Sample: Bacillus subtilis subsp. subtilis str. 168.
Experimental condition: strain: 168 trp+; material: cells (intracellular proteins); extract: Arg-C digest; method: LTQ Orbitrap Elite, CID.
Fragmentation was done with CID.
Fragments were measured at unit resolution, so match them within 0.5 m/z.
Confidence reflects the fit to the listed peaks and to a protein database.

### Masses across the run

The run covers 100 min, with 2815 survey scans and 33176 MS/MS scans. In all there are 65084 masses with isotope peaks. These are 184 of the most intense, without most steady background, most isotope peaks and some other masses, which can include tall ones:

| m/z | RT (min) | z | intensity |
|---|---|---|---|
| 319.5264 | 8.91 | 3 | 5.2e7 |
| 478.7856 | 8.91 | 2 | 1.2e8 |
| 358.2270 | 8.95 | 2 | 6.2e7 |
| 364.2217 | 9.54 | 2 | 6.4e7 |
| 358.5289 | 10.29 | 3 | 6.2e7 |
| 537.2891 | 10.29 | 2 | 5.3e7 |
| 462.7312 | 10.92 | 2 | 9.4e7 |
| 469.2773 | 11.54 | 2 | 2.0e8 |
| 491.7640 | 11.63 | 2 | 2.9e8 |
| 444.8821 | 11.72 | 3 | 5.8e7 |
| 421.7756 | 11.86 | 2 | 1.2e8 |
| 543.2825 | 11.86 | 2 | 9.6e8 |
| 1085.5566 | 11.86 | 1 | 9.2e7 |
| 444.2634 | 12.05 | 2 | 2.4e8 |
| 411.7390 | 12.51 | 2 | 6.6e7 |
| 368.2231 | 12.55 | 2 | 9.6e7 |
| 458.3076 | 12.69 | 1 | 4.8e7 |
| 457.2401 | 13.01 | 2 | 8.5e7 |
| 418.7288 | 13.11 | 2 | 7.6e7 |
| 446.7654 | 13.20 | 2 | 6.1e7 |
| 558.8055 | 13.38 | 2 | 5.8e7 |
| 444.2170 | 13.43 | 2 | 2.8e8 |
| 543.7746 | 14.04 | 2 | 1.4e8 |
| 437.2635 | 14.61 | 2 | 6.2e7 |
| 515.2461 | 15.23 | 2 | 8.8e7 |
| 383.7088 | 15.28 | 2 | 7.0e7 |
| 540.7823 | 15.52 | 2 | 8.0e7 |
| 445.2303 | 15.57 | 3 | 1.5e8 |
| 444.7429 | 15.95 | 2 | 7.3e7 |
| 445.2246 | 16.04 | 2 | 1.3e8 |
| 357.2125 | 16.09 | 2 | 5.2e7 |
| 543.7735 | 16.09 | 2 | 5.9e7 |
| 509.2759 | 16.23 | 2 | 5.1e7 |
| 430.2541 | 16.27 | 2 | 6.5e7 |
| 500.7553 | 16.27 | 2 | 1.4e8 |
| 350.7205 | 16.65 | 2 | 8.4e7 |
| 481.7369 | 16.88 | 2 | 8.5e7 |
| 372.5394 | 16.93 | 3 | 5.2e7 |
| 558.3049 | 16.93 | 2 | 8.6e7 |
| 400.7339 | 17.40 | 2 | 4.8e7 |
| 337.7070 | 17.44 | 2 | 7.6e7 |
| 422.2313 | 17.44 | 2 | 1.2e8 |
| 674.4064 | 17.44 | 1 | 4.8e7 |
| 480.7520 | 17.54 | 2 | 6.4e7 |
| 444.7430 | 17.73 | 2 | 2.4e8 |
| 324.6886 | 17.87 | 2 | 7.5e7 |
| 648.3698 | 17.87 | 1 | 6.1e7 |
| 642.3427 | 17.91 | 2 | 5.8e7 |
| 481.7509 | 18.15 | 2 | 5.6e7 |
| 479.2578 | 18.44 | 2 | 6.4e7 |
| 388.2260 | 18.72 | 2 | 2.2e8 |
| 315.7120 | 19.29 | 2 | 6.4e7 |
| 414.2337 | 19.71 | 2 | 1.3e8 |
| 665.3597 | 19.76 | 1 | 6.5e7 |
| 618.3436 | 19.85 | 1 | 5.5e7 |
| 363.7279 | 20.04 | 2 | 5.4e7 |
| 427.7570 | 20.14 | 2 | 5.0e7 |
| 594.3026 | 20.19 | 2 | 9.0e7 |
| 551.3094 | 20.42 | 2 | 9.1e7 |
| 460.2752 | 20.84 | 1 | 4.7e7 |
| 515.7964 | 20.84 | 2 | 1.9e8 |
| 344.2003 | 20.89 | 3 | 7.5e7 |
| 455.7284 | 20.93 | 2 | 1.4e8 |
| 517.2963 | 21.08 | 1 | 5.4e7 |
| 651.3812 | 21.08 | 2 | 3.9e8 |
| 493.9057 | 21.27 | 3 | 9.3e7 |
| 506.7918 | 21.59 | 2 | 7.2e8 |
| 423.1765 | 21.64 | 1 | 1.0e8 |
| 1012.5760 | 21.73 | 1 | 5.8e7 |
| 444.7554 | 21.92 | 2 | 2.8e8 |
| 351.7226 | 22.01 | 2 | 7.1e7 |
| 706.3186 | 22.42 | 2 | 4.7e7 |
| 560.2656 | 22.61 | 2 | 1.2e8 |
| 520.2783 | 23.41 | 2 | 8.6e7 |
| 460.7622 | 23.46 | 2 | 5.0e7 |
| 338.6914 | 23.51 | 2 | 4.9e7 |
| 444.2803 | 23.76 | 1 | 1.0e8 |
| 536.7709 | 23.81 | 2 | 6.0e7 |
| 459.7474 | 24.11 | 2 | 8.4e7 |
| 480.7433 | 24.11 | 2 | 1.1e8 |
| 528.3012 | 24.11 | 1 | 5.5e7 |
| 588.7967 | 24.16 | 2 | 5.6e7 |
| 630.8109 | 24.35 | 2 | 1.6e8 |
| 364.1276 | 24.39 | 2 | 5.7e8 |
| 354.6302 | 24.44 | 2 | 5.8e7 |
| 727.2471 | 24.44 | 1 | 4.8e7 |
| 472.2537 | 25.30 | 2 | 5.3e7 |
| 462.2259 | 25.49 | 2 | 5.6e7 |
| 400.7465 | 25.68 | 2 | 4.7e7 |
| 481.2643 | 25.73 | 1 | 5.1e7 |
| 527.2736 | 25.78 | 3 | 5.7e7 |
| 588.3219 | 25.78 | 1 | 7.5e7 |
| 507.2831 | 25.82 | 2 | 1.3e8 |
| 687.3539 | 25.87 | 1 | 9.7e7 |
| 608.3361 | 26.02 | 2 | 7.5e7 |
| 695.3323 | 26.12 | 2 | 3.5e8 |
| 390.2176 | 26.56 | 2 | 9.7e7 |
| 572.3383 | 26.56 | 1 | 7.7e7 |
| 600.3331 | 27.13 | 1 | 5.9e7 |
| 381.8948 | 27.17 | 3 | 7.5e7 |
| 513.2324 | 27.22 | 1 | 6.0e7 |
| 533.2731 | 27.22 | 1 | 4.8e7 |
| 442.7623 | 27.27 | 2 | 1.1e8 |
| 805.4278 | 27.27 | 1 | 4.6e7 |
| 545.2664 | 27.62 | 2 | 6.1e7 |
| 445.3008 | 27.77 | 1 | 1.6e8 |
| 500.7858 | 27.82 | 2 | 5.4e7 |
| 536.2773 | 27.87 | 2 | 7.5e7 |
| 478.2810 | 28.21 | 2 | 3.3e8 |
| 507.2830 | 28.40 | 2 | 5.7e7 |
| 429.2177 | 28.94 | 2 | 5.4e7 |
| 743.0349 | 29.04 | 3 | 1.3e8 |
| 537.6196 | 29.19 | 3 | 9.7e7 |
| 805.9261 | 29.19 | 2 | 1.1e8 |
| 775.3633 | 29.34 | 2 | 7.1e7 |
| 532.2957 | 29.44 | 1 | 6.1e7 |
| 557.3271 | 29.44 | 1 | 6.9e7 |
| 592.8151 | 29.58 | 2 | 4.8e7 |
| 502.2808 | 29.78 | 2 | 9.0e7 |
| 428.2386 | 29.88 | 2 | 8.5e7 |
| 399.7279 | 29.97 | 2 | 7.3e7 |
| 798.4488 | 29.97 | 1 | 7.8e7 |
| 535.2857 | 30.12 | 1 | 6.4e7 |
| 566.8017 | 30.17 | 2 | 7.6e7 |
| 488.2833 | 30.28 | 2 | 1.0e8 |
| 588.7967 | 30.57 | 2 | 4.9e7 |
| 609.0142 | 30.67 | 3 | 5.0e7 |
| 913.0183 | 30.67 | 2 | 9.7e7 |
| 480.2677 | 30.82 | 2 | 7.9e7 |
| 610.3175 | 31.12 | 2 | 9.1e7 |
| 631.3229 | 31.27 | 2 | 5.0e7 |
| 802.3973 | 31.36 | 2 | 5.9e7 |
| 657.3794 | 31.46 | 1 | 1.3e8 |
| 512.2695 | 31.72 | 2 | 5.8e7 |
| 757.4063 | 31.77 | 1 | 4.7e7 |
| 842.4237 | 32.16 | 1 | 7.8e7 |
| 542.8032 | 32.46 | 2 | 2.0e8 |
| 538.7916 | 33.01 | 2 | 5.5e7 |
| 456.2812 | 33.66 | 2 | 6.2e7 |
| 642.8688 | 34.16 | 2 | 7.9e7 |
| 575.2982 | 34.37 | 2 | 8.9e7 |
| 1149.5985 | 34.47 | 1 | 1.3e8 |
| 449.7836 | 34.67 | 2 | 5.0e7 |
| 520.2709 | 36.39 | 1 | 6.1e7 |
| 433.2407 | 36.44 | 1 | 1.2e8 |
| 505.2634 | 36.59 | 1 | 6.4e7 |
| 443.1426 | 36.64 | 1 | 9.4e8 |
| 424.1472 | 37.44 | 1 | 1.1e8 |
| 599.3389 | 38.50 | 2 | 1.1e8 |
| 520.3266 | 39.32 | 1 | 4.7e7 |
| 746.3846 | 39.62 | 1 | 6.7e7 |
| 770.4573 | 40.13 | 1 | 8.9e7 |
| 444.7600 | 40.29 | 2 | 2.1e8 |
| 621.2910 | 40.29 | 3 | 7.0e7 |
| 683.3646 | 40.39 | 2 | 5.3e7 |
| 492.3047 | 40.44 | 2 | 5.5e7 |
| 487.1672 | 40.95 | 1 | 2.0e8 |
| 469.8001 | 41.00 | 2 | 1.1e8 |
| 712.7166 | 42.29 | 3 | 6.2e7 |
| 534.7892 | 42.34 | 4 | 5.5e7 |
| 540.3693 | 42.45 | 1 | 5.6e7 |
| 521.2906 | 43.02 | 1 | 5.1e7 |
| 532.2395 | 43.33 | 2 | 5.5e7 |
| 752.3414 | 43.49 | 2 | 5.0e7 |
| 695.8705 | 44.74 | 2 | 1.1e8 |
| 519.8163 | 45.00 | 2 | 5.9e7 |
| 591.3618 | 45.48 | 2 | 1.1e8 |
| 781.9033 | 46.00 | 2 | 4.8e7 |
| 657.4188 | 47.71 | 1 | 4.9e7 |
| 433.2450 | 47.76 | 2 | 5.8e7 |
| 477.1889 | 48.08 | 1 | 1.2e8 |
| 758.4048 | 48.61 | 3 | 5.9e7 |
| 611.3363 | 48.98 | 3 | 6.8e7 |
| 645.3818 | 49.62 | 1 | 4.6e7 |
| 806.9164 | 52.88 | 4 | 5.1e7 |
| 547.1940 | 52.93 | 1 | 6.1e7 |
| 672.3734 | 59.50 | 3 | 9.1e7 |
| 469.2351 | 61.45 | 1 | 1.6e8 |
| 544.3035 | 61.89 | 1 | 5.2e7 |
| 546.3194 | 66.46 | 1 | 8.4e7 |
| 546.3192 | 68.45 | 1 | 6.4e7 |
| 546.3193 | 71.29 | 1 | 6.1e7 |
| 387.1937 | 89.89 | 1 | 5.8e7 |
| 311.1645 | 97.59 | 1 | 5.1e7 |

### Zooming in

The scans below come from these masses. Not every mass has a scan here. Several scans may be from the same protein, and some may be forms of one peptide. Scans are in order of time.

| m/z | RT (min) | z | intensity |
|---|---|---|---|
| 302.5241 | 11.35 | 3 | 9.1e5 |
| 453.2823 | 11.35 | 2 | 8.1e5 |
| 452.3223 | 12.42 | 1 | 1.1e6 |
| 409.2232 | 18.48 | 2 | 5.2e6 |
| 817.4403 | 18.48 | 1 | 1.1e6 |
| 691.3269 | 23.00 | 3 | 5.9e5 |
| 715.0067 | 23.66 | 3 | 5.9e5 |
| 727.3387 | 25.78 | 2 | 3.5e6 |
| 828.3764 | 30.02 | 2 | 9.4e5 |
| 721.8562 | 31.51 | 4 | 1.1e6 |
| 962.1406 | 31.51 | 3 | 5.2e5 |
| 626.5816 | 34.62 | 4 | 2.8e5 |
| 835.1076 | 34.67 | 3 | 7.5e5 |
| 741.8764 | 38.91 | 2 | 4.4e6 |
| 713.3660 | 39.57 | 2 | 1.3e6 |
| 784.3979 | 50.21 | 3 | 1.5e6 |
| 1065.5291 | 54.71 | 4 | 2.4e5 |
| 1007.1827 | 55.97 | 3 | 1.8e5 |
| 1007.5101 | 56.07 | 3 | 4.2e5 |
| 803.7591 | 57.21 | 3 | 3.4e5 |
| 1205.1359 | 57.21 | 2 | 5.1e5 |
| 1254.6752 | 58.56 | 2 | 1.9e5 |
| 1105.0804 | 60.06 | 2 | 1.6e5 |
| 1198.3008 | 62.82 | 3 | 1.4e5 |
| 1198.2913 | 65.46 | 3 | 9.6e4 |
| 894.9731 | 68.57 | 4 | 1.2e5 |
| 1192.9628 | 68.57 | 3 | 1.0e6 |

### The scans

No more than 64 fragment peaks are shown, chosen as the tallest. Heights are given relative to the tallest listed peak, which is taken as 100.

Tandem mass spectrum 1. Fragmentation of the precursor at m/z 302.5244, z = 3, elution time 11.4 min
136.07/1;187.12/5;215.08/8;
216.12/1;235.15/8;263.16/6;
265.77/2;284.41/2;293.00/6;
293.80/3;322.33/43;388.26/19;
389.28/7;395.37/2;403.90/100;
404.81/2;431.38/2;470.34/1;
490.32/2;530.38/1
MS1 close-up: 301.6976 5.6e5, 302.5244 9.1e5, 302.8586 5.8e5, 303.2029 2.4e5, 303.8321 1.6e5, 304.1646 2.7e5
Peaks accounted for: y4 at 530.38 | y5^2 +I at 322.33 | y5^3 at 215.08 | y6^2 +Y at 403.90 | b2 +VY at 263.16 | a2 at 235.15
Peptide call: VYIVQKR
Posterior probability: 95%
Protein: DNA-directed RNA polymerase subunit beta (rpoB, P37870)

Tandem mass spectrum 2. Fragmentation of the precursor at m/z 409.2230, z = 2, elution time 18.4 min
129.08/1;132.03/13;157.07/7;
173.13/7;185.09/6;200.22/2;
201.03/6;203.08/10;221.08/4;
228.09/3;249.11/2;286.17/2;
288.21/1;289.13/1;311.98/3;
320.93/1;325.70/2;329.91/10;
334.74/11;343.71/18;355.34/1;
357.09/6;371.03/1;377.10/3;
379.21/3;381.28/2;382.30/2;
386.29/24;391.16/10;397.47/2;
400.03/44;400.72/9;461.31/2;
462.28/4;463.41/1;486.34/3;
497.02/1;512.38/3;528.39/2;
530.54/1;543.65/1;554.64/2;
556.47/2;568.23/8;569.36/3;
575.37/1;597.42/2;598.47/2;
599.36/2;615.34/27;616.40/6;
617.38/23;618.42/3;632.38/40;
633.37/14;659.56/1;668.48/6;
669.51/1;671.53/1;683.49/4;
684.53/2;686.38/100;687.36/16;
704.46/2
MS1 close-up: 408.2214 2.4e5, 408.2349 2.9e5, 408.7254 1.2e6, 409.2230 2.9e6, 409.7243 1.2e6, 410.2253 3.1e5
Peaks accounted for: y1 +L at 132.03 | y2 +A at 203.08 | y5 +REE at 617.38 | b2 +SL at 201.03 | b3 +R at 357.09 | b4 +E at 486.34 | b5 +E at 615.34 | b6 +A at 686.38 | b6^2 at 343.71 | y2-18 at 185.09 | a2 at 173.13 | prec-18^2 at 400.03 | b5 13C at 616.40 | y5 13C at 618.42 | b6 13C at 687.36
Peptide call: SLREEAL
Posterior probability: 95%
Protein: Bifunctional malic/malolactic enzyme (ytsJ, O34962)

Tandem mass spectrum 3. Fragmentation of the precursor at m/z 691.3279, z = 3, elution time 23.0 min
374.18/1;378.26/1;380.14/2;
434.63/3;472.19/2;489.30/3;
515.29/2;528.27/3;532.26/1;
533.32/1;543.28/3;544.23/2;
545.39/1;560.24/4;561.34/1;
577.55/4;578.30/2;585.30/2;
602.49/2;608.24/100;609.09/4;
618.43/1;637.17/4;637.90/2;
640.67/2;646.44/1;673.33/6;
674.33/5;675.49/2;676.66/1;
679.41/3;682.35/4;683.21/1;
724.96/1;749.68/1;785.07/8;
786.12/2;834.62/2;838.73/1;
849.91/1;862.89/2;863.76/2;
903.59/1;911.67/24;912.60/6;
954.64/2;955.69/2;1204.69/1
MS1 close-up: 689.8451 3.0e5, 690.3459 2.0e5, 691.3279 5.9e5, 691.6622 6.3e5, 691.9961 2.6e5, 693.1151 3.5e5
Peaks accounted for: y4 at 489.30 | y7^2 +IHE at 434.63 | y13^2 at 785.07 | y16^2 +PGV at 911.67 | y16^3 at 608.24
Peptide call: YSPGVAEPC[Carbamidomethyl]KDIHEDINK
Posterior probability: 99%
Protein: Bifunctional malic/malolactic enzyme (ytsJ, O34962)

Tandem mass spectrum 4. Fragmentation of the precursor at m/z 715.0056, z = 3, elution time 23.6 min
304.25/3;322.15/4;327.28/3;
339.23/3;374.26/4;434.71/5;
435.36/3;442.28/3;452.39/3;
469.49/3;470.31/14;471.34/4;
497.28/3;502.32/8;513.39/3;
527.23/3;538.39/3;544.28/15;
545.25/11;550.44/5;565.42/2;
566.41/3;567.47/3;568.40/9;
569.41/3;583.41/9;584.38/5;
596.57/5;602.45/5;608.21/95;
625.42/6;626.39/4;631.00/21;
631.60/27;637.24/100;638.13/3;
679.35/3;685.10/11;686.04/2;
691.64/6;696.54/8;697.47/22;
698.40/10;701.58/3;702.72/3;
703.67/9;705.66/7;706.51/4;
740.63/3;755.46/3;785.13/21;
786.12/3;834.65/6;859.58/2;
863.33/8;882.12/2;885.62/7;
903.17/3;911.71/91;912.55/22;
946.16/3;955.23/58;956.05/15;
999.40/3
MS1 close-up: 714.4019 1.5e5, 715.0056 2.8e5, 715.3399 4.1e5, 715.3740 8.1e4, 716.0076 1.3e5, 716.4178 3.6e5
Compared with scan 3, this peptide measures about 71.03 Da heavier. Shared peaks include scan 3's y13^2, y16^2 and y16^3.
Peaks accounted for: y3 +INK at 374.26 | y6 +HED at 755.46 | y11^2 at 685.10 | y13^2 +AE at 785.13 | y16^2 +PGV at 911.71 | y16^3 at 608.21 | y17^2 +S at 955.23 | y17^3 at 637.24 | b3 +AYS at 322.15
Peptide call: AYSPGVAEPC[Carbamidomethyl]KDIHEDINK
Posterior probability: 99%
Protein: Bifunctional malic/malolactic enzyme (ytsJ, O34962)

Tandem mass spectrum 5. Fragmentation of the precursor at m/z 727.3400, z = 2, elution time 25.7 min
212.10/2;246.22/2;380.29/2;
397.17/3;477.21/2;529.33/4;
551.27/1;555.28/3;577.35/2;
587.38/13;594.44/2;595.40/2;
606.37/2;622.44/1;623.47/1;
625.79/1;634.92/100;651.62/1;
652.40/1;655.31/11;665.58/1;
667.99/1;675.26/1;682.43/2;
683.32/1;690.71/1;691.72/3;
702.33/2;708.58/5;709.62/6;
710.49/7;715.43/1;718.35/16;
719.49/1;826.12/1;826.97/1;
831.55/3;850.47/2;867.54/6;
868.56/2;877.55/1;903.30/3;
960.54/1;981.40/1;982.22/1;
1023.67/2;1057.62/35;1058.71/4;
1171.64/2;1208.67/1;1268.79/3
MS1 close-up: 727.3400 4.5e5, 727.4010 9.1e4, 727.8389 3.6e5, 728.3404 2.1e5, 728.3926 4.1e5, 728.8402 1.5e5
Peaks accounted for: y2 +AR at 246.22 | y5 +PED at 587.38 | y7 +IM at 831.55 | y9 +PE at 1057.62 | y9^2 at 529.33 | y11 +PN at 1268.79 | y11^2 at 634.92 | b4 at 397.17 | b8 at 867.54 | b6-17 at 606.37 | b8-17 at 850.47 | a7 at 708.58 | b8 13C at 868.56 | y9 13C at 1058.71
Peptide call: ANPNPEIMPEDAR
Posterior probability: 99%
Protein: Bifunctional malic/malolactic enzyme (ytsJ, O34962)

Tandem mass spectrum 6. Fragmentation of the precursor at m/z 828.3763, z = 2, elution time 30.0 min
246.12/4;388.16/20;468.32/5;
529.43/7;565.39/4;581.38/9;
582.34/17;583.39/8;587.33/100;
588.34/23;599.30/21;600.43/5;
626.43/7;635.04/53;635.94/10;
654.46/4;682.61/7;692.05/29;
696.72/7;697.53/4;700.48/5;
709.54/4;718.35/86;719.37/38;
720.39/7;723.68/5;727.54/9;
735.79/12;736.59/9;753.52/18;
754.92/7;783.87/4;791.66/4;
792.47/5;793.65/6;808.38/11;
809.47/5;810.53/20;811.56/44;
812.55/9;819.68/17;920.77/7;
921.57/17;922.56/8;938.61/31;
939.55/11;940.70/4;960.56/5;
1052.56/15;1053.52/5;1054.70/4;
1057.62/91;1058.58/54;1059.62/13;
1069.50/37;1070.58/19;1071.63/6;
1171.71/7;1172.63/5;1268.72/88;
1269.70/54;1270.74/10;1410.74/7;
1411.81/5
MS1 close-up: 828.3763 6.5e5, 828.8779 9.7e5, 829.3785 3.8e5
Compared with scan 5, the neutral mass is about 202.07 Da heavier. Shared peaks include that scan's y5, y9, y9^2, y11 and y11^2. Shifted by that mass: that scan's b4 to 599.30 (b6 here), b8 to 1069.50 (b10 here).
Peaks accounted for: y5 at 587.33 | y6 +M at 718.35 | y8 +EI at 960.56 | y9 +P at 1057.62 | y9^2 at 529.43 | y10 +N at 1171.71 | y11 +P at 1268.72 | y11^2 at 635.04 | y12^2 +N at 692.05 | y13^2 +A at 727.54 | b4 at 388.16 | b6 +PN at 599.30 | b9 +PEI at 938.61 | b10 +M at 1069.50 | b13 +PED at 1410.74 | y6-18 at 700.48 | y14-18^2 at 783.87 | b5-17 at 468.32 | b6-18 at 581.38 | b6-17 at 582.34 | b8-17 at 808.38 | b10-17 at 1052.56 | prec-18^2 at 819.68 | b6-17 13C at 583.39 | y5 13C at 588.34 | b6 13C at 600.43 | y6 13C at 719.37 | b8-17 13C at 809.47 | b9 13C at 939.55 | b10-17 13C at 1053.52 | y9 13C at 1058.58 | b10 13C at 1070.58 | y10 13C at 1172.63 | y11 13C at 1269.70 | b13 13C at 1411.81
Peptide call: AMANPNPEIMPEDAR
Posterior probability: 99%
Protein: Bifunctional malic/malolactic enzyme (ytsJ, O34962)

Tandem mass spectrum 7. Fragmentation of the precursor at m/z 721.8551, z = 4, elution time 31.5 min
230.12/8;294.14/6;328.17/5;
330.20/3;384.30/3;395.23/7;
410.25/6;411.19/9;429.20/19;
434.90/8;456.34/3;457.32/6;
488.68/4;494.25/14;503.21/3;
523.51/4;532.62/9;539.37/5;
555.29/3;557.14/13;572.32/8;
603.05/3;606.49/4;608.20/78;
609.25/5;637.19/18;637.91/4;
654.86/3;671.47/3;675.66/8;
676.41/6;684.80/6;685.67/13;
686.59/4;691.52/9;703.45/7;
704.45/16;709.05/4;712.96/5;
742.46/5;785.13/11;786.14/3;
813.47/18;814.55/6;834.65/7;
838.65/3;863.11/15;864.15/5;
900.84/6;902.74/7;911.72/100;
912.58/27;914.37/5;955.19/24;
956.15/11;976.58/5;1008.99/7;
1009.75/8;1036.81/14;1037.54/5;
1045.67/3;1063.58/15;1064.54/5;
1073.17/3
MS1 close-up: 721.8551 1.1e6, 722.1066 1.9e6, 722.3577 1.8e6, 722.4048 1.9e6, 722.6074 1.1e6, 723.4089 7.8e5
Compared with scan 4, this peptide measures about 741.40 Da heavier. Recurring here: that scan's y13^2, y16^2, y16^3, y17^2 and y17^3. Moved by the same mass: scan 4's b3 to 1063.58 (b10 here).
Peaks accounted for: y7^2 at 434.90 | y13^2 at 785.13 | y14^2 +V at 834.65 | y15^2 +G at 863.11 | y16^2 +P at 911.72 | y16^3 at 608.20 | y17^2 +S at 955.19 | y17^3 at 637.19 | y18^2 +Y at 1036.81 | y18^3 at 691.52 | b4 at 429.20 | b7 +LSL at 742.46 | b8 +A at 813.47 | b9 +Y at 976.58 | b10 +S at 1063.58 | b10^2 at 532.62 | b19^2 at 1008.99 | b4-18 at 411.19 | b8 13C at 814.55 | b10 13C at 1064.54
Peptide call: NAKDLSLAYSPGVAEPC[Carbamidomethyl]KDIHEDINK
Posterior probability: 90%
Protein: Bifunctional malic/malolactic enzyme (ytsJ, O34962)

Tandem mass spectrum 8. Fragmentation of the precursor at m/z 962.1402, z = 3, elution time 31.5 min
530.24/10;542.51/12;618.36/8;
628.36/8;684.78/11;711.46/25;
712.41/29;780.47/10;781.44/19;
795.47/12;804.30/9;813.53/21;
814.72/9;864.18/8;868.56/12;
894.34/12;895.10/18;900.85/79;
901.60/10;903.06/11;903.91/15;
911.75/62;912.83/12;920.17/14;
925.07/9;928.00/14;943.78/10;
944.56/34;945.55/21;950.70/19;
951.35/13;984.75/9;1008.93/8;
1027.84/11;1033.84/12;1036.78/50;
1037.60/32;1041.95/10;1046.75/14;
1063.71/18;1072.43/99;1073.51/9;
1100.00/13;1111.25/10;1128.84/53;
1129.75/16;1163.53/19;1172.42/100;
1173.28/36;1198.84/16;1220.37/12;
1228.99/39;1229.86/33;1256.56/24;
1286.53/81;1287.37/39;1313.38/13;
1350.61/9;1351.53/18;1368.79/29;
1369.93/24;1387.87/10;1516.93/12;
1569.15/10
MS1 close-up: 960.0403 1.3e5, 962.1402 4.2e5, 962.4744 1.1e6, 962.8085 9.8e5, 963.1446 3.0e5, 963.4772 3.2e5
The same neutral mass as scan 7, in a different charge state and at about the same time. The peaks in common include that scan's b8, b10, y16^2 and y18^2.
Peaks accounted for: y5 at 618.36 | y7 +IH at 868.56 | y11 at 1368.79 | y16^2 at 911.75 | y18^2 +YS at 1036.78 | y19^2 +A at 1072.43 | y20^2 +L at 1128.84 | y21^2 +S at 1172.42 | y22^2 +L at 1228.99 | y23^2 +D at 1286.53 | y24^3 +K at 900.85 | b5 at 542.51 | b8 +SLA at 813.53 | b10 +YS at 1063.71 | b14 at 1387.87 | b15 +E at 1516.93 | b22^2 at 1198.84 | b23^2 +D at 1256.56 | b8-18 at 795.47 | y24^2 or y11-18 at 1350.61 | b8 13C at 814.72
Peptide call: NAKDLSLAYSPGVAEPC[Carbamidomethyl]KDIHEDINK
Posterior probability: 99%
Protein: Bifunctional malic/malolactic enzyme (ytsJ, O34962)

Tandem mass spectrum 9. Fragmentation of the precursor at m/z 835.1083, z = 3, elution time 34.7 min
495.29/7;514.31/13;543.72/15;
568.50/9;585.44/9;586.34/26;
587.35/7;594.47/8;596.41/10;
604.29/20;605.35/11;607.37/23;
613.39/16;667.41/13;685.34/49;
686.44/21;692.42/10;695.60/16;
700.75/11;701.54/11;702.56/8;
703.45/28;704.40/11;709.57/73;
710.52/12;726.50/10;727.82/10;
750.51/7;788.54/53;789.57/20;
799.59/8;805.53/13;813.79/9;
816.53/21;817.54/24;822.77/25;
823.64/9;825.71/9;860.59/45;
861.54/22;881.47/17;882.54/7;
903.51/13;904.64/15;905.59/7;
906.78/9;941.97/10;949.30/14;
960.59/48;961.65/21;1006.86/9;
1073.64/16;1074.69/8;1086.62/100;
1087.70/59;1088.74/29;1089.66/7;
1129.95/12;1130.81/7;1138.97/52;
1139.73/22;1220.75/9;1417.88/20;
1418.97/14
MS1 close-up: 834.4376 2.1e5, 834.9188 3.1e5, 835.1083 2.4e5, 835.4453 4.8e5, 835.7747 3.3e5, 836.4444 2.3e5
Peaks accounted for: y5 at 607.37 | y8 +PGV at 860.59 | y9^2 +E at 495.29 | y10 +P at 1086.62 | y17^2 at 906.78 | y18^2 +A at 941.97 | y19^2 +E at 1006.86 | y21^2 +TY at 1138.97 | b6 at 692.42 | b7 +I at 805.53 | b8 +V at 904.64 | b13 at 1417.88 | b13^2 at 709.57 | b15^2 +PE at 822.77 | b18^2 +PGV at 949.30 | b5-17 at 604.29 | b7-17 at 788.54 | b5-17 13C at 605.35 | b7-17 13C at 789.57 | y8 13C at 861.54 | b8 13C at 905.59 | y10 13C at 1087.70 | b13 13C at 1418.97
Peptide call: VKTYEAIVKGDNVPEPGVPESFK
Posterior probability: 99%
Protein: DNA-directed RNA polymerase subunit beta (rpoB, P37870)

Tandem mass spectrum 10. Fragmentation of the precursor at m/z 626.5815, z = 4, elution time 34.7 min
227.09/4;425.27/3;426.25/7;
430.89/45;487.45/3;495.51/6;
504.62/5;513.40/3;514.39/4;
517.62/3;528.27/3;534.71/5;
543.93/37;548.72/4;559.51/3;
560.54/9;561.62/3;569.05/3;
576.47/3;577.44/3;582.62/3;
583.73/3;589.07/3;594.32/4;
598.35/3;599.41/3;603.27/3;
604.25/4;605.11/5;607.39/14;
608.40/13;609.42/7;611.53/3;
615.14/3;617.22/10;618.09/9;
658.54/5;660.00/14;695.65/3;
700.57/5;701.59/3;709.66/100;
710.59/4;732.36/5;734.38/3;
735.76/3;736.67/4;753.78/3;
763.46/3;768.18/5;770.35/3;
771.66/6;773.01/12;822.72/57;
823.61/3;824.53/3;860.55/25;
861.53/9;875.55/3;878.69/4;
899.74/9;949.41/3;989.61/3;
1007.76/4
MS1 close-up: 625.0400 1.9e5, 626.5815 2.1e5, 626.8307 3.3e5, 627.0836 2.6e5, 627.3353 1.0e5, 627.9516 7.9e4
The same neutral mass as scan 9, at another charge and at about the same time. Recurring here: that scan's b13^2, b15^2, y5 and y8.
Peaks accounted for: y5 at 607.39 | y7 +GV at 763.46 | y8 +P at 860.55 | y8^2 at 430.89 | y9 +E at 989.61 | y10^2 +P at 543.93 | b12^2 at 660.00 | b13^2 +V at 709.66 | b15^2 +PE at 822.72 | b17^2 +PG at 899.74 | y8 13C at 861.53
Peptide call: VKTYEAIVKGDNVPEPGVPESFK
Posterior probability: 90%
Protein: DNA-directed RNA polymerase subunit beta (rpoB, P37870)

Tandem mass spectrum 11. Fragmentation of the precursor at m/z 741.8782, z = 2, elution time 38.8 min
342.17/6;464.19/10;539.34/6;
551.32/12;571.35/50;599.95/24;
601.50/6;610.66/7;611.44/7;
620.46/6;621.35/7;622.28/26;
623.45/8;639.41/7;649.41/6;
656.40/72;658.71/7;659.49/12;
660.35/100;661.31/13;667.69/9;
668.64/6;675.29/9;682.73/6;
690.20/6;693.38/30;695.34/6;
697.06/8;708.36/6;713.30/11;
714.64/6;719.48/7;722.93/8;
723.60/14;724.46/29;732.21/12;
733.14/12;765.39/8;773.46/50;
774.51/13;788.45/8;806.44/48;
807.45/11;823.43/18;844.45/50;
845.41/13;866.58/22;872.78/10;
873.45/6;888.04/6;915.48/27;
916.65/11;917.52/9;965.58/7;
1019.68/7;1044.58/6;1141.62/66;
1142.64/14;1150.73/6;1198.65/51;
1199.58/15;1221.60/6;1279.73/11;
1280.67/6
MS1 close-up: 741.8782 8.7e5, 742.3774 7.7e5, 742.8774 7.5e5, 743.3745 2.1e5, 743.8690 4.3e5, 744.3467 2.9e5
Peaks accounted for: y4 at 464.19 | y6 +PV at 660.35 | y7 +L at 773.46 | y8 +A at 844.45 | y9 +A at 915.48 | y10 +E at 1044.58 | y11 +P at 1141.62 | y11^2 at 571.35 | y12 +G at 1198.65 | y12^2 at 599.95 | y13^2 +I at 656.40 | y14^2 +N at 713.30 | b4 at 342.17 | b7 +PEA at 639.41 | b9 +AL at 823.43 | b11 +PV at 1019.68 | b12 +M at 1150.73 | b13 +E at 1279.73 | b6-17 at 551.32 | b7-18 at 621.35 | b7-17 at 622.28 | b8-17 at 693.38 | b9-17 at 806.44 | b7-17 13C at 623.45 | y6 13C at 661.31 | y7 13C at 774.51 | b9-17 13C at 807.45 | y8 13C at 845.41 | y9 13C at 916.65 | y11 13C at 1142.64 | y12 13C at 1199.58 | b13 13C at 1280.67
Peptide call: GNIGPEAALPVMEGK
Posterior probability: 99%
Protein: Bifunctional malic/malolactic enzyme (ytsJ, O34962)

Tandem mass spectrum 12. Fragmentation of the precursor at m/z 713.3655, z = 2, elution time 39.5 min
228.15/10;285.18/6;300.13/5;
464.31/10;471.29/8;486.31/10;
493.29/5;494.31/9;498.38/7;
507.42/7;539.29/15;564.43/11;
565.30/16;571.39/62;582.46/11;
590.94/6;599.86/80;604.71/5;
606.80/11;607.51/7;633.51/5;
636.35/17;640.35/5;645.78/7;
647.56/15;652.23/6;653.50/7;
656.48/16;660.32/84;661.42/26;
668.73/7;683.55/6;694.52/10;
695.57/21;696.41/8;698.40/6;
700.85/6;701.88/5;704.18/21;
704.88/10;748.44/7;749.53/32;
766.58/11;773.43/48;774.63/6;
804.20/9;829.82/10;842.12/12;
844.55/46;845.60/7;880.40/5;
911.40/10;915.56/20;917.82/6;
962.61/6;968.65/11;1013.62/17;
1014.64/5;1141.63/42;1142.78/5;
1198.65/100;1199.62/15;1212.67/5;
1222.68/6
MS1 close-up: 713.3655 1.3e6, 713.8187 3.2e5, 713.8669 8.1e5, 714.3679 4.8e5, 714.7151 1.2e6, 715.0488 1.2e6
Relative to scan 11, the neutral mass is about 57.03 Da lighter. Recurring here: that scan's y7, y8, y9, y11, y11^2, y12, y12^2 and y13^2. Moved by the same mass: scan 11's b4 to 285.18 (b3 here), b7 to 582.46 (b6 here), b9 to 766.58 (b8 here), b11 to 962.61 (b10 here), b13 to 1222.68 (b12 here).
Peaks accounted for: y4 at 464.31 | y6 +PV at 660.32 | y7 +L at 773.43 | y8 +A at 844.55 | y9 +A at 915.56 | y11 +PE at 1141.63 | y11^2 at 571.39 | y12 +G at 1198.65 | y12^2 at 599.86 | y13^2 +I at 656.48 | b2 +NI at 228.15 | b3 +G at 285.18 | b6 +PEA at 582.46 | b7 +A at 653.50 | b8 +L at 766.58 | b10 +PV at 962.61 | b12 +ME at 1222.68 | y13-18^2 at 647.56 | b5-18 at 493.29 | b5-17 at 494.31 | b6-18 at 564.43 | b6-17 at 565.30 | b7-17 at 636.35 | b8-18 at 748.44 | y6 13C at 661.42 | y7 13C at 774.63 | y11 13C at 1142.78 | y12 13C at 1199.62
Peptide call: NIGPEAALPVMEGK
Posterior probability: 90%
Protein: Bifunctional malic/malolactic enzyme (ytsJ, O34962)

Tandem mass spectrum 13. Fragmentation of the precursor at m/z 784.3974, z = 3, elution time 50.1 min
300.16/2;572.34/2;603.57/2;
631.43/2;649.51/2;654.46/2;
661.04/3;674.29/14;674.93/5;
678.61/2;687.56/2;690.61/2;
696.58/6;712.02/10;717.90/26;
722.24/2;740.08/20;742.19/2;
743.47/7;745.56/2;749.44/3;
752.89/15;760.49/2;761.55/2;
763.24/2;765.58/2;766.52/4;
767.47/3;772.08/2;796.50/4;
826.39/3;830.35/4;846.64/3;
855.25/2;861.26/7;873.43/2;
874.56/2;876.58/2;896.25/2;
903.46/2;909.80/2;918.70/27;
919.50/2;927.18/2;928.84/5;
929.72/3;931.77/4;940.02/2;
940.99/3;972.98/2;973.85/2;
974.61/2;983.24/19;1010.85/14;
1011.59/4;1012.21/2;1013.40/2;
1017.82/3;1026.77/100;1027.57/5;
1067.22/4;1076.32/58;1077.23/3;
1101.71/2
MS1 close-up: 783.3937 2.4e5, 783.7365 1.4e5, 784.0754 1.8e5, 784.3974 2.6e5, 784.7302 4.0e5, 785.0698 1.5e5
Peaks accounted for: y7 at 830.35 | y10^2 +YVI at 603.57 | y11^2 +D at 661.04 | y13^2 +SA at 740.08 | y14^2 +L at 796.50 | y16^2 +DE at 918.70 | y17^2 +E at 983.24 | y18^2 +S at 1026.77 | y19^2 +V at 1076.32 | y19^3 at 717.90 | b6 at 631.43 | y19-18^3 or y19-17^3 at 712.02
Peptide call: SLVSEDELSADYVIPAPFDKR
Posterior probability: 99%
Protein: Bifunctional malic/malolactic enzyme (ytsJ, O34962)

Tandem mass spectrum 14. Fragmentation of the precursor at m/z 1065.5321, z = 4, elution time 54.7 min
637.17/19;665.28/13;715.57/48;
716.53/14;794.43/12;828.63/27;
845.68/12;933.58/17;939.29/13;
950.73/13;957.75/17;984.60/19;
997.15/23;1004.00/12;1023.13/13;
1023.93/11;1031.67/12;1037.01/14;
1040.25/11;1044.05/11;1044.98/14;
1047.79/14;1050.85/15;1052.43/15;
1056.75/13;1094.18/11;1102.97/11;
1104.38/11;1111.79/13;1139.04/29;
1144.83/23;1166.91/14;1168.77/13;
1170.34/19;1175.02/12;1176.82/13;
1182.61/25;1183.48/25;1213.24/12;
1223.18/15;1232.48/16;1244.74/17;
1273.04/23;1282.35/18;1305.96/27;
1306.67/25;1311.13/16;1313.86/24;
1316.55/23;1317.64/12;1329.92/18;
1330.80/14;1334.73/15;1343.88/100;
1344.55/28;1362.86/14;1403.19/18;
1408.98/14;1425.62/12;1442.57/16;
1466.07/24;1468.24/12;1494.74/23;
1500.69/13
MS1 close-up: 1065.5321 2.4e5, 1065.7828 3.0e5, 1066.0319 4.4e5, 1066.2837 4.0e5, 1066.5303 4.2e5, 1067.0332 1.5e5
Peaks accounted for: y7 at 715.57 | y8 +L at 828.63 | y9 +E at 957.75 | y12^2 +PSM at 637.17 | y13 +G at 1329.92 | b11 at 1306.67 | b20^2 at 1102.97 | b21^2 +K at 1166.91 | b24^2 +GEI at 1316.55 | b27^2 +LAD at 1466.07 | y7 13C at 716.53 | y13 13C at 1330.80
Peptide call: SNQGTC[Carbamidomethyl]YNQRPIVSVGDEVVKGEILADGPSMELGELALGR
Posterior probability: 90%
Protein: DNA-directed RNA polymerase subunit beta (rpoB, P37870)

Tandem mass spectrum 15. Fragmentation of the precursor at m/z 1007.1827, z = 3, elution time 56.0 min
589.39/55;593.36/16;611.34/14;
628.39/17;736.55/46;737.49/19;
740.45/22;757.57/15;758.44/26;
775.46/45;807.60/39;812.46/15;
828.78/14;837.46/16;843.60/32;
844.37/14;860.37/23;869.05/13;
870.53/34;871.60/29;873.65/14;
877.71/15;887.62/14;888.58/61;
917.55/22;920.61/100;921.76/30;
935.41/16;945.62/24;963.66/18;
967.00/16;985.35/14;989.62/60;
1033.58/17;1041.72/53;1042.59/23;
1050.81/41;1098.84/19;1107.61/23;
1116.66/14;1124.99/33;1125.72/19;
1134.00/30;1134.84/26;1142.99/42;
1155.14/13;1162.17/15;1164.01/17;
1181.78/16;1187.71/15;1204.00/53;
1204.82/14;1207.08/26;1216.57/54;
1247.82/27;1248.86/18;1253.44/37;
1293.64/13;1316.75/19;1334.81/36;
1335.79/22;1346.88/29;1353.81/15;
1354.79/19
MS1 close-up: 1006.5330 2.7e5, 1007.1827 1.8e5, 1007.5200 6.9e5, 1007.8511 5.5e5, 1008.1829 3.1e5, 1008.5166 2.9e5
Peaks accounted for: y5 at 589.39 | y6 +F at 736.55 | y7 +A at 807.60 | y8 +L at 920.61 | y11 +NNV at 1247.82 | y12 +V at 1346.88 | y15^2 +PNQ at 843.60 | y20^2 at 1124.99 | y22^2 +GT at 1204.00 | y23^2 +V at 1253.44 | b13 at 1187.71 | b14 +F at 1334.81 | b17^2 +PNQ at 837.46 | b21^2 at 1050.81 | b23^2 +LA at 1142.99 | b24^2 +F at 1216.57 | b14-18 at 1316.75 | b21-18^2 at 1041.72 | y6 13C at 737.49 | y8 13C at 921.76 | y11 13C at 1248.86 | b14 13C at 1335.79
Peptide call: EAGASVVGTGRSDFPNQVNNVLAFPGIFR
Posterior probability: 99%
Protein: Bifunctional malic/malolactic enzyme (ytsJ, O34962)

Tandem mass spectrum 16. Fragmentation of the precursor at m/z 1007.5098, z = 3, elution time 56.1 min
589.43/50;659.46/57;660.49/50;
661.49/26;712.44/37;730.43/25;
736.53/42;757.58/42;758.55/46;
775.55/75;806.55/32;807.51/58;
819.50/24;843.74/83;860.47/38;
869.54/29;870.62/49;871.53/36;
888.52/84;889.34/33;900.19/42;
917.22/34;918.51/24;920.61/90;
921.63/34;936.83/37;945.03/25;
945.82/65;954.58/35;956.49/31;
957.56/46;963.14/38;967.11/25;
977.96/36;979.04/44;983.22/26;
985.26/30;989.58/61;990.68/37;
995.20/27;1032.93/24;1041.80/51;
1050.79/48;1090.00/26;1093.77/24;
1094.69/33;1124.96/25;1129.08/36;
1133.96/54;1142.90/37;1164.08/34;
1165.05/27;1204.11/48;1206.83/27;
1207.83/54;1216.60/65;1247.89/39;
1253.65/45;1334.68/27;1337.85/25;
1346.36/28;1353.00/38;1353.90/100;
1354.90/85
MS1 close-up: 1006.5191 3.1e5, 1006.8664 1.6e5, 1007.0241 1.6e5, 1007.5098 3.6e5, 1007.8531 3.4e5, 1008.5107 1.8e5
Peaks accounted for: y5 at 589.43 | y6 +F at 736.53 | y7 +A at 807.51 | y8 +L at 920.61 | y11 +NNV at 1247.89 | y20^2 at 1124.96 | y22^2 +GT at 1204.11 | y23^2 +V at 1253.65 | y24^3 +V at 869.54 | b14 at 1334.68 | b24^2 at 1216.60 | y25-18^2 at 1337.85 | y8 13C at 921.63
Peptide call: EAGASVVGTGRSDFPNQ[Deamidated]VNNVLAFPGIFR
Posterior probability: 35%
Close rivals: EAGASVVGTGRSDFPN[Deamidated]QVNNVLAFPGIFR (prob. 30%); EAGASVVGTGRSDFPNQVN[Deamidated]NVLAFPGIFR (prob. 15%)
Protein: Bifunctional malic/malolactic enzyme (ytsJ, O34962)

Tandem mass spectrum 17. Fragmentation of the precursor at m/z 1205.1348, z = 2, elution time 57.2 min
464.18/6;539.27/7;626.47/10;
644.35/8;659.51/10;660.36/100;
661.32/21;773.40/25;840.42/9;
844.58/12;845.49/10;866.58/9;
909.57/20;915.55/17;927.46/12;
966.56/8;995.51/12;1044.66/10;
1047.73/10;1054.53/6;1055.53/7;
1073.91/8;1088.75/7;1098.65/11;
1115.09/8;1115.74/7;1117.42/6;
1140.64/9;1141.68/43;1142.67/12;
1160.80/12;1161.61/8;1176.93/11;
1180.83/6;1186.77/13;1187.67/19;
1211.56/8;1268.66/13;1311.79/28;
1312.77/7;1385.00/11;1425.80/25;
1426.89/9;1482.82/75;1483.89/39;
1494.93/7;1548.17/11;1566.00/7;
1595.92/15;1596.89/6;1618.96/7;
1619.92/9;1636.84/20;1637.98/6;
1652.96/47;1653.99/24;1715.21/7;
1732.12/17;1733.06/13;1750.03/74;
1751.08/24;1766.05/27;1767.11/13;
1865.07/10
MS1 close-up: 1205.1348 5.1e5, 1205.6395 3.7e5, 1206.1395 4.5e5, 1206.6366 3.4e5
Against scan 11, the neutral mass is about 926.51 Da heavier. The peaks in common include scan 11's y4, y6, y7, y8, y9, y10 and y11. Moved by the same mass: scan 11's b4 to 1268.66 (b14 here), b7 to 1566.00 (b17 here), b9 to 1750.03 (b19 here).
Peaks accounted for: y4 at 464.18 | y6 +PV at 660.36 | y7 +L at 773.40 | y8 +A at 844.58 | y9 +A at 915.55 | y10 +E at 1044.66 | y11 +P at 1141.68 | y13 +IG at 1311.79 | y14 +N at 1425.80 | y15 +G at 1482.82 | y16 +L at 1595.92 | y17 +G at 1652.96 | y18 +L at 1766.05 | y19 +V at 1865.07 | y22^2 +GTA at 1047.73 | b7 at 644.35 | b10 +LGL at 927.46 | b12 +GN at 1098.65 | b14 +IG at 1268.66 | b16 +PE at 1494.93 | b17 +A at 1566.00 | b18 +A at 1636.84 | b19 +L at 1750.03 | b7-18 at 626.47 | b10-18 at 909.57 | b11-18 at 966.56 | b18-18 at 1618.96 | b18-17 at 1619.92 | y6 13C at 661.32 | y11 13C at 1142.67 | y13 13C at 1312.77 | y14 13C at 1426.89 | y15 13C at 1483.89 | y16 13C at 1596.89 | b18 13C at 1637.98 | y17 13C at 1653.99 | b19 13C at 1751.08 | y18 13C at 1767.11
Peptide call: VTDGTAVLGLGNIGPEAALPVMEGK
Posterior probability: 99%
Protein: Bifunctional malic/malolactic enzyme (ytsJ, O34962)

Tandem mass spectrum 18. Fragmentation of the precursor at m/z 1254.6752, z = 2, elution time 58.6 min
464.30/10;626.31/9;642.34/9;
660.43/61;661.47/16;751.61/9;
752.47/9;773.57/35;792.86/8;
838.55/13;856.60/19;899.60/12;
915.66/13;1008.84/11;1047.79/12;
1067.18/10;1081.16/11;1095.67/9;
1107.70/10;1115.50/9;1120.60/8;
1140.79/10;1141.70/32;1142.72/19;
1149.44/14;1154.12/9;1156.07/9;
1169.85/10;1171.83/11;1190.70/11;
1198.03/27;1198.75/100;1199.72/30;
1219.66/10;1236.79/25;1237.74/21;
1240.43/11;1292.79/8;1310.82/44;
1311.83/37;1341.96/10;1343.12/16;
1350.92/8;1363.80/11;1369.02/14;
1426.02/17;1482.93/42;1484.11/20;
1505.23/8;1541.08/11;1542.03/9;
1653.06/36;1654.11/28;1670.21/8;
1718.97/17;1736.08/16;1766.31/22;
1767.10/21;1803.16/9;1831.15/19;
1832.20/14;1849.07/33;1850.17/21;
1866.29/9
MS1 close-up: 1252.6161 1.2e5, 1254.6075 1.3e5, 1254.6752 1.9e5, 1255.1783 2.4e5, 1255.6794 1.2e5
Against scan 17, the neutral mass is about 99.08 Da heavier. Shared peaks include that scan's y6, y7, y9, y11, y13, y15, y17 and y22^2. Moved by the same mass: that scan's b18 to 1736.08 (b19 here), b19 to 1849.07 (b20 here).
Peaks accounted for: y4 at 464.30 | y6 +PV at 660.43 | y7 +L at 773.57 | y9 +AA at 915.66 | y11 +PE at 1141.70 | y12 +G at 1198.75 | y13 +I at 1311.83 | y15 +GN at 1482.93 | y17 +GL at 1653.06 | y22^2 at 1047.79 | b9 at 856.60 | b14 at 1310.82 | b19 at 1736.08 | b20 +L at 1849.07 | b9-18 at 838.55 | b14-18 at 1292.79 | b15-17 at 1350.92 | b19-17 at 1718.97 | b20-18 at 1831.15 | y6 13C at 661.47 | y11 13C at 1142.72 | y12 13C at 1199.72 | y15 13C at 1484.11 | y17 13C at 1654.11 | b20-18 13C at 1832.20 | b20 13C at 1850.17
Peptide call: VVTDGTAVLGLGNIGPEAALPVMEGK
Posterior probability: 99%
Protein: Bifunctional malic/malolactic enzyme (ytsJ, O34962)

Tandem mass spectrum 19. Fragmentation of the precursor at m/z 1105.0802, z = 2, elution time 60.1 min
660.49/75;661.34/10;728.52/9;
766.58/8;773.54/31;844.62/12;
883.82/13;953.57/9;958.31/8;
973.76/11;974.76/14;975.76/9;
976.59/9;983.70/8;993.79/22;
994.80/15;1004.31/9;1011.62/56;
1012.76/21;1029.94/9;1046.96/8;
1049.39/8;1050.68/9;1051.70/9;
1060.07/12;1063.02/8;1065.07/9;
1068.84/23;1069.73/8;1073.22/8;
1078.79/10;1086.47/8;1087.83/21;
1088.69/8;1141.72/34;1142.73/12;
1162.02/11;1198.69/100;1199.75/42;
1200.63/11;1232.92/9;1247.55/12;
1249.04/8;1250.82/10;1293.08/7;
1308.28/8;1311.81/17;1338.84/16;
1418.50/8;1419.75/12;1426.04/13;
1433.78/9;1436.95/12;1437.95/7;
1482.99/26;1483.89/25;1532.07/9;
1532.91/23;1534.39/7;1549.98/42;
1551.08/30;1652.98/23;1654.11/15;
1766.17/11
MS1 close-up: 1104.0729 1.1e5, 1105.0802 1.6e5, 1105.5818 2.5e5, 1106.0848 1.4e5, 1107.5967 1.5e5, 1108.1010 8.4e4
Compared with scan 17, this peptide measures about 200.11 Da lighter. The peaks in common include that scan's y6, y7, y8, y11, y13, y15, y17 and y18. Moved by the same mass: that scan's b14 to 1068.84 (b12 here), b18 to 1436.95 (b16 here), b19 to 1549.98 (b17 here).
Peaks accounted for: y6 at 660.49 | y7 +L at 773.54 | y8 +A at 844.62 | y11 +PEA at 1141.72 | y12 +G at 1198.69 | y13 +I at 1311.81 | y15 +GN at 1482.99 | y17 +GL at 1652.98 | y18 +L at 1766.17 | y18^2 at 883.82 | b11 at 1011.62 | b12 +G at 1068.84 | b16 at 1436.95 | b17 +L at 1549.98 | b9-18 at 766.58 | b12-18 at 1050.68 | b12-17 at 1051.70 | b16-17 at 1419.75 | b17-17 at 1532.91 | a11 at 983.70 | y6 13C at 661.34 | b11 13C at 1012.76 | b12 13C at 1069.73 | y11 13C at 1142.73 | y12 13C at 1199.75 | b16 13C at 1437.95 | y15 13C at 1483.89 | b17 13C at 1551.08 | y17 13C at 1654.11
Peptide call: DGTAVLGLGNIGPEAALPVMEGK
Posterior probability: 90%
Protein: Bifunctional malic/malolactic enzyme (ytsJ, O34962)

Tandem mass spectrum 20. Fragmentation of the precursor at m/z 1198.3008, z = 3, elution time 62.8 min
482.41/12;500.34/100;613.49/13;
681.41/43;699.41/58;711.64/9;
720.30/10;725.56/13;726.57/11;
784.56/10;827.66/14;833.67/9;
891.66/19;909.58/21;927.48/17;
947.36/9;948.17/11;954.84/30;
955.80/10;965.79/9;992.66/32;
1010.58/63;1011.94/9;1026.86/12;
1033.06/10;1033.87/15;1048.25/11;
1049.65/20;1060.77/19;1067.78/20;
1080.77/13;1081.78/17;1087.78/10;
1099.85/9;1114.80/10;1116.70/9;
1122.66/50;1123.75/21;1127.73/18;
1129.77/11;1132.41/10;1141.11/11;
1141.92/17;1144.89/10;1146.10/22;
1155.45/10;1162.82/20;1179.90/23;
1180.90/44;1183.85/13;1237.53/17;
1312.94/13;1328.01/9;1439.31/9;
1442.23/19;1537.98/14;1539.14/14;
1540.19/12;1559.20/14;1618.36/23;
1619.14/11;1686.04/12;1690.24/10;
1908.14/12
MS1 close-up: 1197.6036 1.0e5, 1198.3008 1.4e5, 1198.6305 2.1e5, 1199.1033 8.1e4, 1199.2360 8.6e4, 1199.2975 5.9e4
Peaks accounted for: y7 at 725.56 | y14 at 1537.98 | y18 at 1908.14 | y18^2 at 954.84 | y19^2 +L at 1010.58 | y21^2 +PY at 1141.11 | b7 at 711.64 | b15 at 1686.04 | b10-17 at 1049.65 | a9 at 909.58 | y14 13C at 1539.14
Peptide call: GVISKILPEEDMPYLPDGTPIDIM[Oxidation]LNPLGVPSR
Posterior probability: 90%
Protein: DNA-directed RNA polymerase subunit beta (rpoB, P37870)

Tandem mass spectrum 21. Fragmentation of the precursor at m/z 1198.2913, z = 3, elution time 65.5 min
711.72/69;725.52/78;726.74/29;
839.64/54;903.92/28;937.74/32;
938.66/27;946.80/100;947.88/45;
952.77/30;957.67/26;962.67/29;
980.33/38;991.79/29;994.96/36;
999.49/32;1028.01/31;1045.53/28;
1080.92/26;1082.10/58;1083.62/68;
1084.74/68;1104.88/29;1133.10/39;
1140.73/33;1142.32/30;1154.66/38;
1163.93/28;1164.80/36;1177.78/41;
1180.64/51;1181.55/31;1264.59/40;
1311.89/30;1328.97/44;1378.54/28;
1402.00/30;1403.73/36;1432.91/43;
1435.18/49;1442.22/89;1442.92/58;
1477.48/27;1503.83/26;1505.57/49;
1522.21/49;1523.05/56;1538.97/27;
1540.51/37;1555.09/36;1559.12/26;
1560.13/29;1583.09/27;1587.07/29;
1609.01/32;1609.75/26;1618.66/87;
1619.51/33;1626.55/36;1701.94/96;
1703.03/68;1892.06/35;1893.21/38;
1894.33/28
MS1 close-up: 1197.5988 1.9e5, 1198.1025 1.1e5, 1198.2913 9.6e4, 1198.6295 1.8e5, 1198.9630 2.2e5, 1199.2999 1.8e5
Peaks accounted for: y7 at 725.52 | y8 +N at 839.64 | y9 +L at 952.77 | y10 +M at 1083.62 | y12 +DI at 1311.89 | y14 +PI at 1522.21 | y18 at 1892.06 | y18^2 at 946.80 | y23^2 at 1264.59 | y24^2 +E at 1328.97 | y28^2 at 1555.09 | b7 at 711.72 | b9 +PE at 937.74 | b15 at 1701.94 | b17^2 +PD at 957.67 | b26^2 at 1435.18 | y14-18 at 1503.83 | y14 13C at 1523.05 | b15 13C at 1703.03 | y18 13C at 1893.21
Peptide call: GVISKILPEEDM[Oxidation]PYLPDGTPIDIMLNPLGVPSR
Posterior probability: 99%
Protein: DNA-directed RNA polymerase subunit beta (rpoB, P37870)

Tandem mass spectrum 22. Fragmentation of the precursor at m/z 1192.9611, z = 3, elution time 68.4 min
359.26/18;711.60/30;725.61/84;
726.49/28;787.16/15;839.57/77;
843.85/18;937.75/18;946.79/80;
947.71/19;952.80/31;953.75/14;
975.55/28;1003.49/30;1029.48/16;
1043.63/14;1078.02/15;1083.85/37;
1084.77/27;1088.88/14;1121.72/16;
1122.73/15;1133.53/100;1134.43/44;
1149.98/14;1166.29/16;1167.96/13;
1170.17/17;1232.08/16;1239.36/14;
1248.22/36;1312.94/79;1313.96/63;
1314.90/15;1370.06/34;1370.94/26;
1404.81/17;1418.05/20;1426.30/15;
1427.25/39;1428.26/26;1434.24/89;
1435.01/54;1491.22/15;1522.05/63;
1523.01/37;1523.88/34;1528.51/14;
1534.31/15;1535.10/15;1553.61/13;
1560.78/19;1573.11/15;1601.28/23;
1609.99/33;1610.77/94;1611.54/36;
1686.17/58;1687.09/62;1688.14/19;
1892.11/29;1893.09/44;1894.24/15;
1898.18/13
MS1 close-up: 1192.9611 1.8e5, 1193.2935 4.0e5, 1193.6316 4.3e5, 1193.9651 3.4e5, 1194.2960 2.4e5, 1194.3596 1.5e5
Against scan 21, this peptide measures about 15.99 Da lighter. Recurring here: that scan's b9, y7, y8, y9, y10, y14, y18 and y18^2. Moved by the same mass: that scan's b15 to 1686.17.
Peaks accounted for: y3 +PSR at 359.26 | y7 at 725.61 | y8 +N at 839.57 | y9 +L at 952.80 | y10 +M at 1083.85 | y14 at 1522.05 | y18 at 1892.11 | y18^2 at 946.79 | y19^2 +L at 1003.49 | y21^2 +PY at 1133.53 | b7 at 711.60 | b9 +PE at 937.75 | b12 +EDM at 1312.94 | b14 +PY at 1573.11 | b14^2 at 787.16 | b15 +L at 1686.17 | b15^2 at 843.85 | b17 +PD at 1898.18 | b25^2 at 1370.06 | b29^2 at 1560.78 | b30^2 +V at 1609.99 | b26-18^2 at 1418.05 | b30-18^2 at 1601.28 | y7 13C at 726.49 | y9 13C at 953.75 | b12 13C at 1313.96 | y14 13C at 1523.01 | b15 13C at 1687.09
Peptide call: GVISKILPEEDMPYLPDGTPIDIMLNPLGVPSR
Posterior probability: 99%
Protein: DNA-directed RNA polymerase subunit beta (rpoB, P37870)

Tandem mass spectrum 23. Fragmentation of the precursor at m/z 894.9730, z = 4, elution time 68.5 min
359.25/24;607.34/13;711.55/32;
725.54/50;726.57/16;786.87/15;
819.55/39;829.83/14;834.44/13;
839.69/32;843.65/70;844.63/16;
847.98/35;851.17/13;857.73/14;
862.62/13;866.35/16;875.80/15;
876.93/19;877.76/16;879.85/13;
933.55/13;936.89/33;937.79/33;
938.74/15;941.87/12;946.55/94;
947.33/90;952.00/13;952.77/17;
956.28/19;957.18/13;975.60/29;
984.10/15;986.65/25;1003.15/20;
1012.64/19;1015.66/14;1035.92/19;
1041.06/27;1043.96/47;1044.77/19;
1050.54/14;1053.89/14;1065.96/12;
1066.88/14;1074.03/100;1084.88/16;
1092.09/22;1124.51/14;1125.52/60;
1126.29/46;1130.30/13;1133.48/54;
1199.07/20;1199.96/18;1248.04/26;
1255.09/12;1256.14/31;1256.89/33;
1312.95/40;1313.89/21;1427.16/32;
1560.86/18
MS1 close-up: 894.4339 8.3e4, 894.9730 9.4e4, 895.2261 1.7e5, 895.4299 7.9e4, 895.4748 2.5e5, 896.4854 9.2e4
Same neutral mass as scan 22, in a different charge state and at about the same time. Recurring here: that scan's b15^2, y3, y7, y8, y9, y18^2, y19^2 and y21^2.
Peaks accounted for: y3 +PSR at 359.25 | y7 at 725.54 | y8 +N at 839.69 | y9 +L at 952.77 | y18^2 at 946.55 | y19^2 +L at 1003.15 | y20^2 +Y at 1084.88 | y21^2 +P at 1133.48 | y22^2 +M at 1199.07 | y23^2 +D at 1256.14 | b7 at 711.55 | b10 +PEE at 1066.88 | b12 +DM at 1312.95 | b15^2 +PYL at 843.65 | b23^2 at 1248.04 | b26^2 +MLN at 1427.16 | y7 13C at 726.57 | b12 13C at 1313.89
Peptide call: GVISKILPEEDMPYLPDGTPIDIMLNPLGVPSR
Posterior probability: 90%
Protein: DNA-directed RNA polymerase subunit beta (rpoB, P37870)

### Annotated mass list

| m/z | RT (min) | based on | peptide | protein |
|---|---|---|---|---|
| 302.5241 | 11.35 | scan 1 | VYIVQKR | rpoB |
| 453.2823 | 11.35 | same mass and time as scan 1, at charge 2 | VYIVQKR | rpoB |
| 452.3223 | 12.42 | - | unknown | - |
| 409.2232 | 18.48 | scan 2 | SLREEAL | ytsJ |
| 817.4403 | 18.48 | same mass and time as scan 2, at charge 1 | SLREEAL | ytsJ |
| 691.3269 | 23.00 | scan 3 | YSPGVAEPC[Carbamidomethyl]KDIHEDINK | ytsJ |
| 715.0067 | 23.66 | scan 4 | AYSPGVAEPC[Carbamidomethyl]KDIHEDINK | ytsJ |
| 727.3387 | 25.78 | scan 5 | ANPNPEIMPEDAR | ytsJ |
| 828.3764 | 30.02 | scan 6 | AMANPNPEIMPEDAR | ytsJ |
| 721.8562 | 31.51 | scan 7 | NAKDLSLAYSPGVAEPC[Carbamidomethyl]KDIHEDINK | ytsJ |
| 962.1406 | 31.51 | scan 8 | NAKDLSLAYSPGVAEPC[Carbamidomethyl]KDIHEDINK | ytsJ |
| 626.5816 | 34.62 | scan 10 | VKTYEAIVKGDNVPEPGVPESFK | rpoB |
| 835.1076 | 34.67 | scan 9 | VKTYEAIVKGDNVPEPGVPESFK | rpoB |
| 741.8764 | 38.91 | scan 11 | GNIGPEAALPVMEGK | ytsJ |
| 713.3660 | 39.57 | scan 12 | NIGPEAALPVMEGK | ytsJ |
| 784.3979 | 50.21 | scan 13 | SLVSEDELSADYVIPAPFDKR | ytsJ |
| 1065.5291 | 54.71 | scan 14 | SNQGTC[Carbamidomethyl]YNQRPIVSVGDEVVKGEILADGPSMELGELALGR | rpoB |
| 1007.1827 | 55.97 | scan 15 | EAGASVVGTGRSDFPNQVNNVLAFPGIFR | ytsJ |
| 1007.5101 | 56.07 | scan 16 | EAGASVVGTGRSDFPNQ[Deamidated]VNNVLAFPGIFR (site uncertain) | ytsJ |
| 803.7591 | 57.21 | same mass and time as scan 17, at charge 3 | VTDGTAVLGLGNIGPEAALPVMEGK | ytsJ |
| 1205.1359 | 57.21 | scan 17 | VTDGTAVLGLGNIGPEAALPVMEGK | ytsJ |
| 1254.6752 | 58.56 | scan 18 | VVTDGTAVLGLGNIGPEAALPVMEGK | ytsJ |
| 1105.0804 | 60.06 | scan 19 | DGTAVLGLGNIGPEAALPVMEGK | ytsJ |
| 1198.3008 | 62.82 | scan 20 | GVISKILPEEDMPYLPDGTPIDIM[Oxidation]LNPLGVPSR | rpoB |
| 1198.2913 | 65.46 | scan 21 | GVISKILPEEDM[Oxidation]PYLPDGTPIDIMLNPLGVPSR | rpoB |
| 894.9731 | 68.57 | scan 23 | GVISKILPEEDMPYLPDGTPIDIMLNPLGVPSR | rpoB |
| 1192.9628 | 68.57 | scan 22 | GVISKILPEEDMPYLPDGTPIDIMLNPLGVPSR | rpoB |

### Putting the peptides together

- Scans 1, 9, 10, 14, 20, 21, 22 and 23: 4 peptides of DNA-directed RNA polymerase subunit beta (rpoB, P37870). These scans cover residues 718-757, 911-917, 933-965 and 1107-1129 of its 1193 residues.
- Scans 2, 3, 4, 5, 6, 7, 8, 11, 12, 13, 15, 16, 17, 18 and 19: 13 peptides of Bifunctional malic/malolactic enzyme (ytsJ, O34962). These scans cover residues 2-8, 28-53, 66-91, 283-326 and 350-370 of its 410 residues.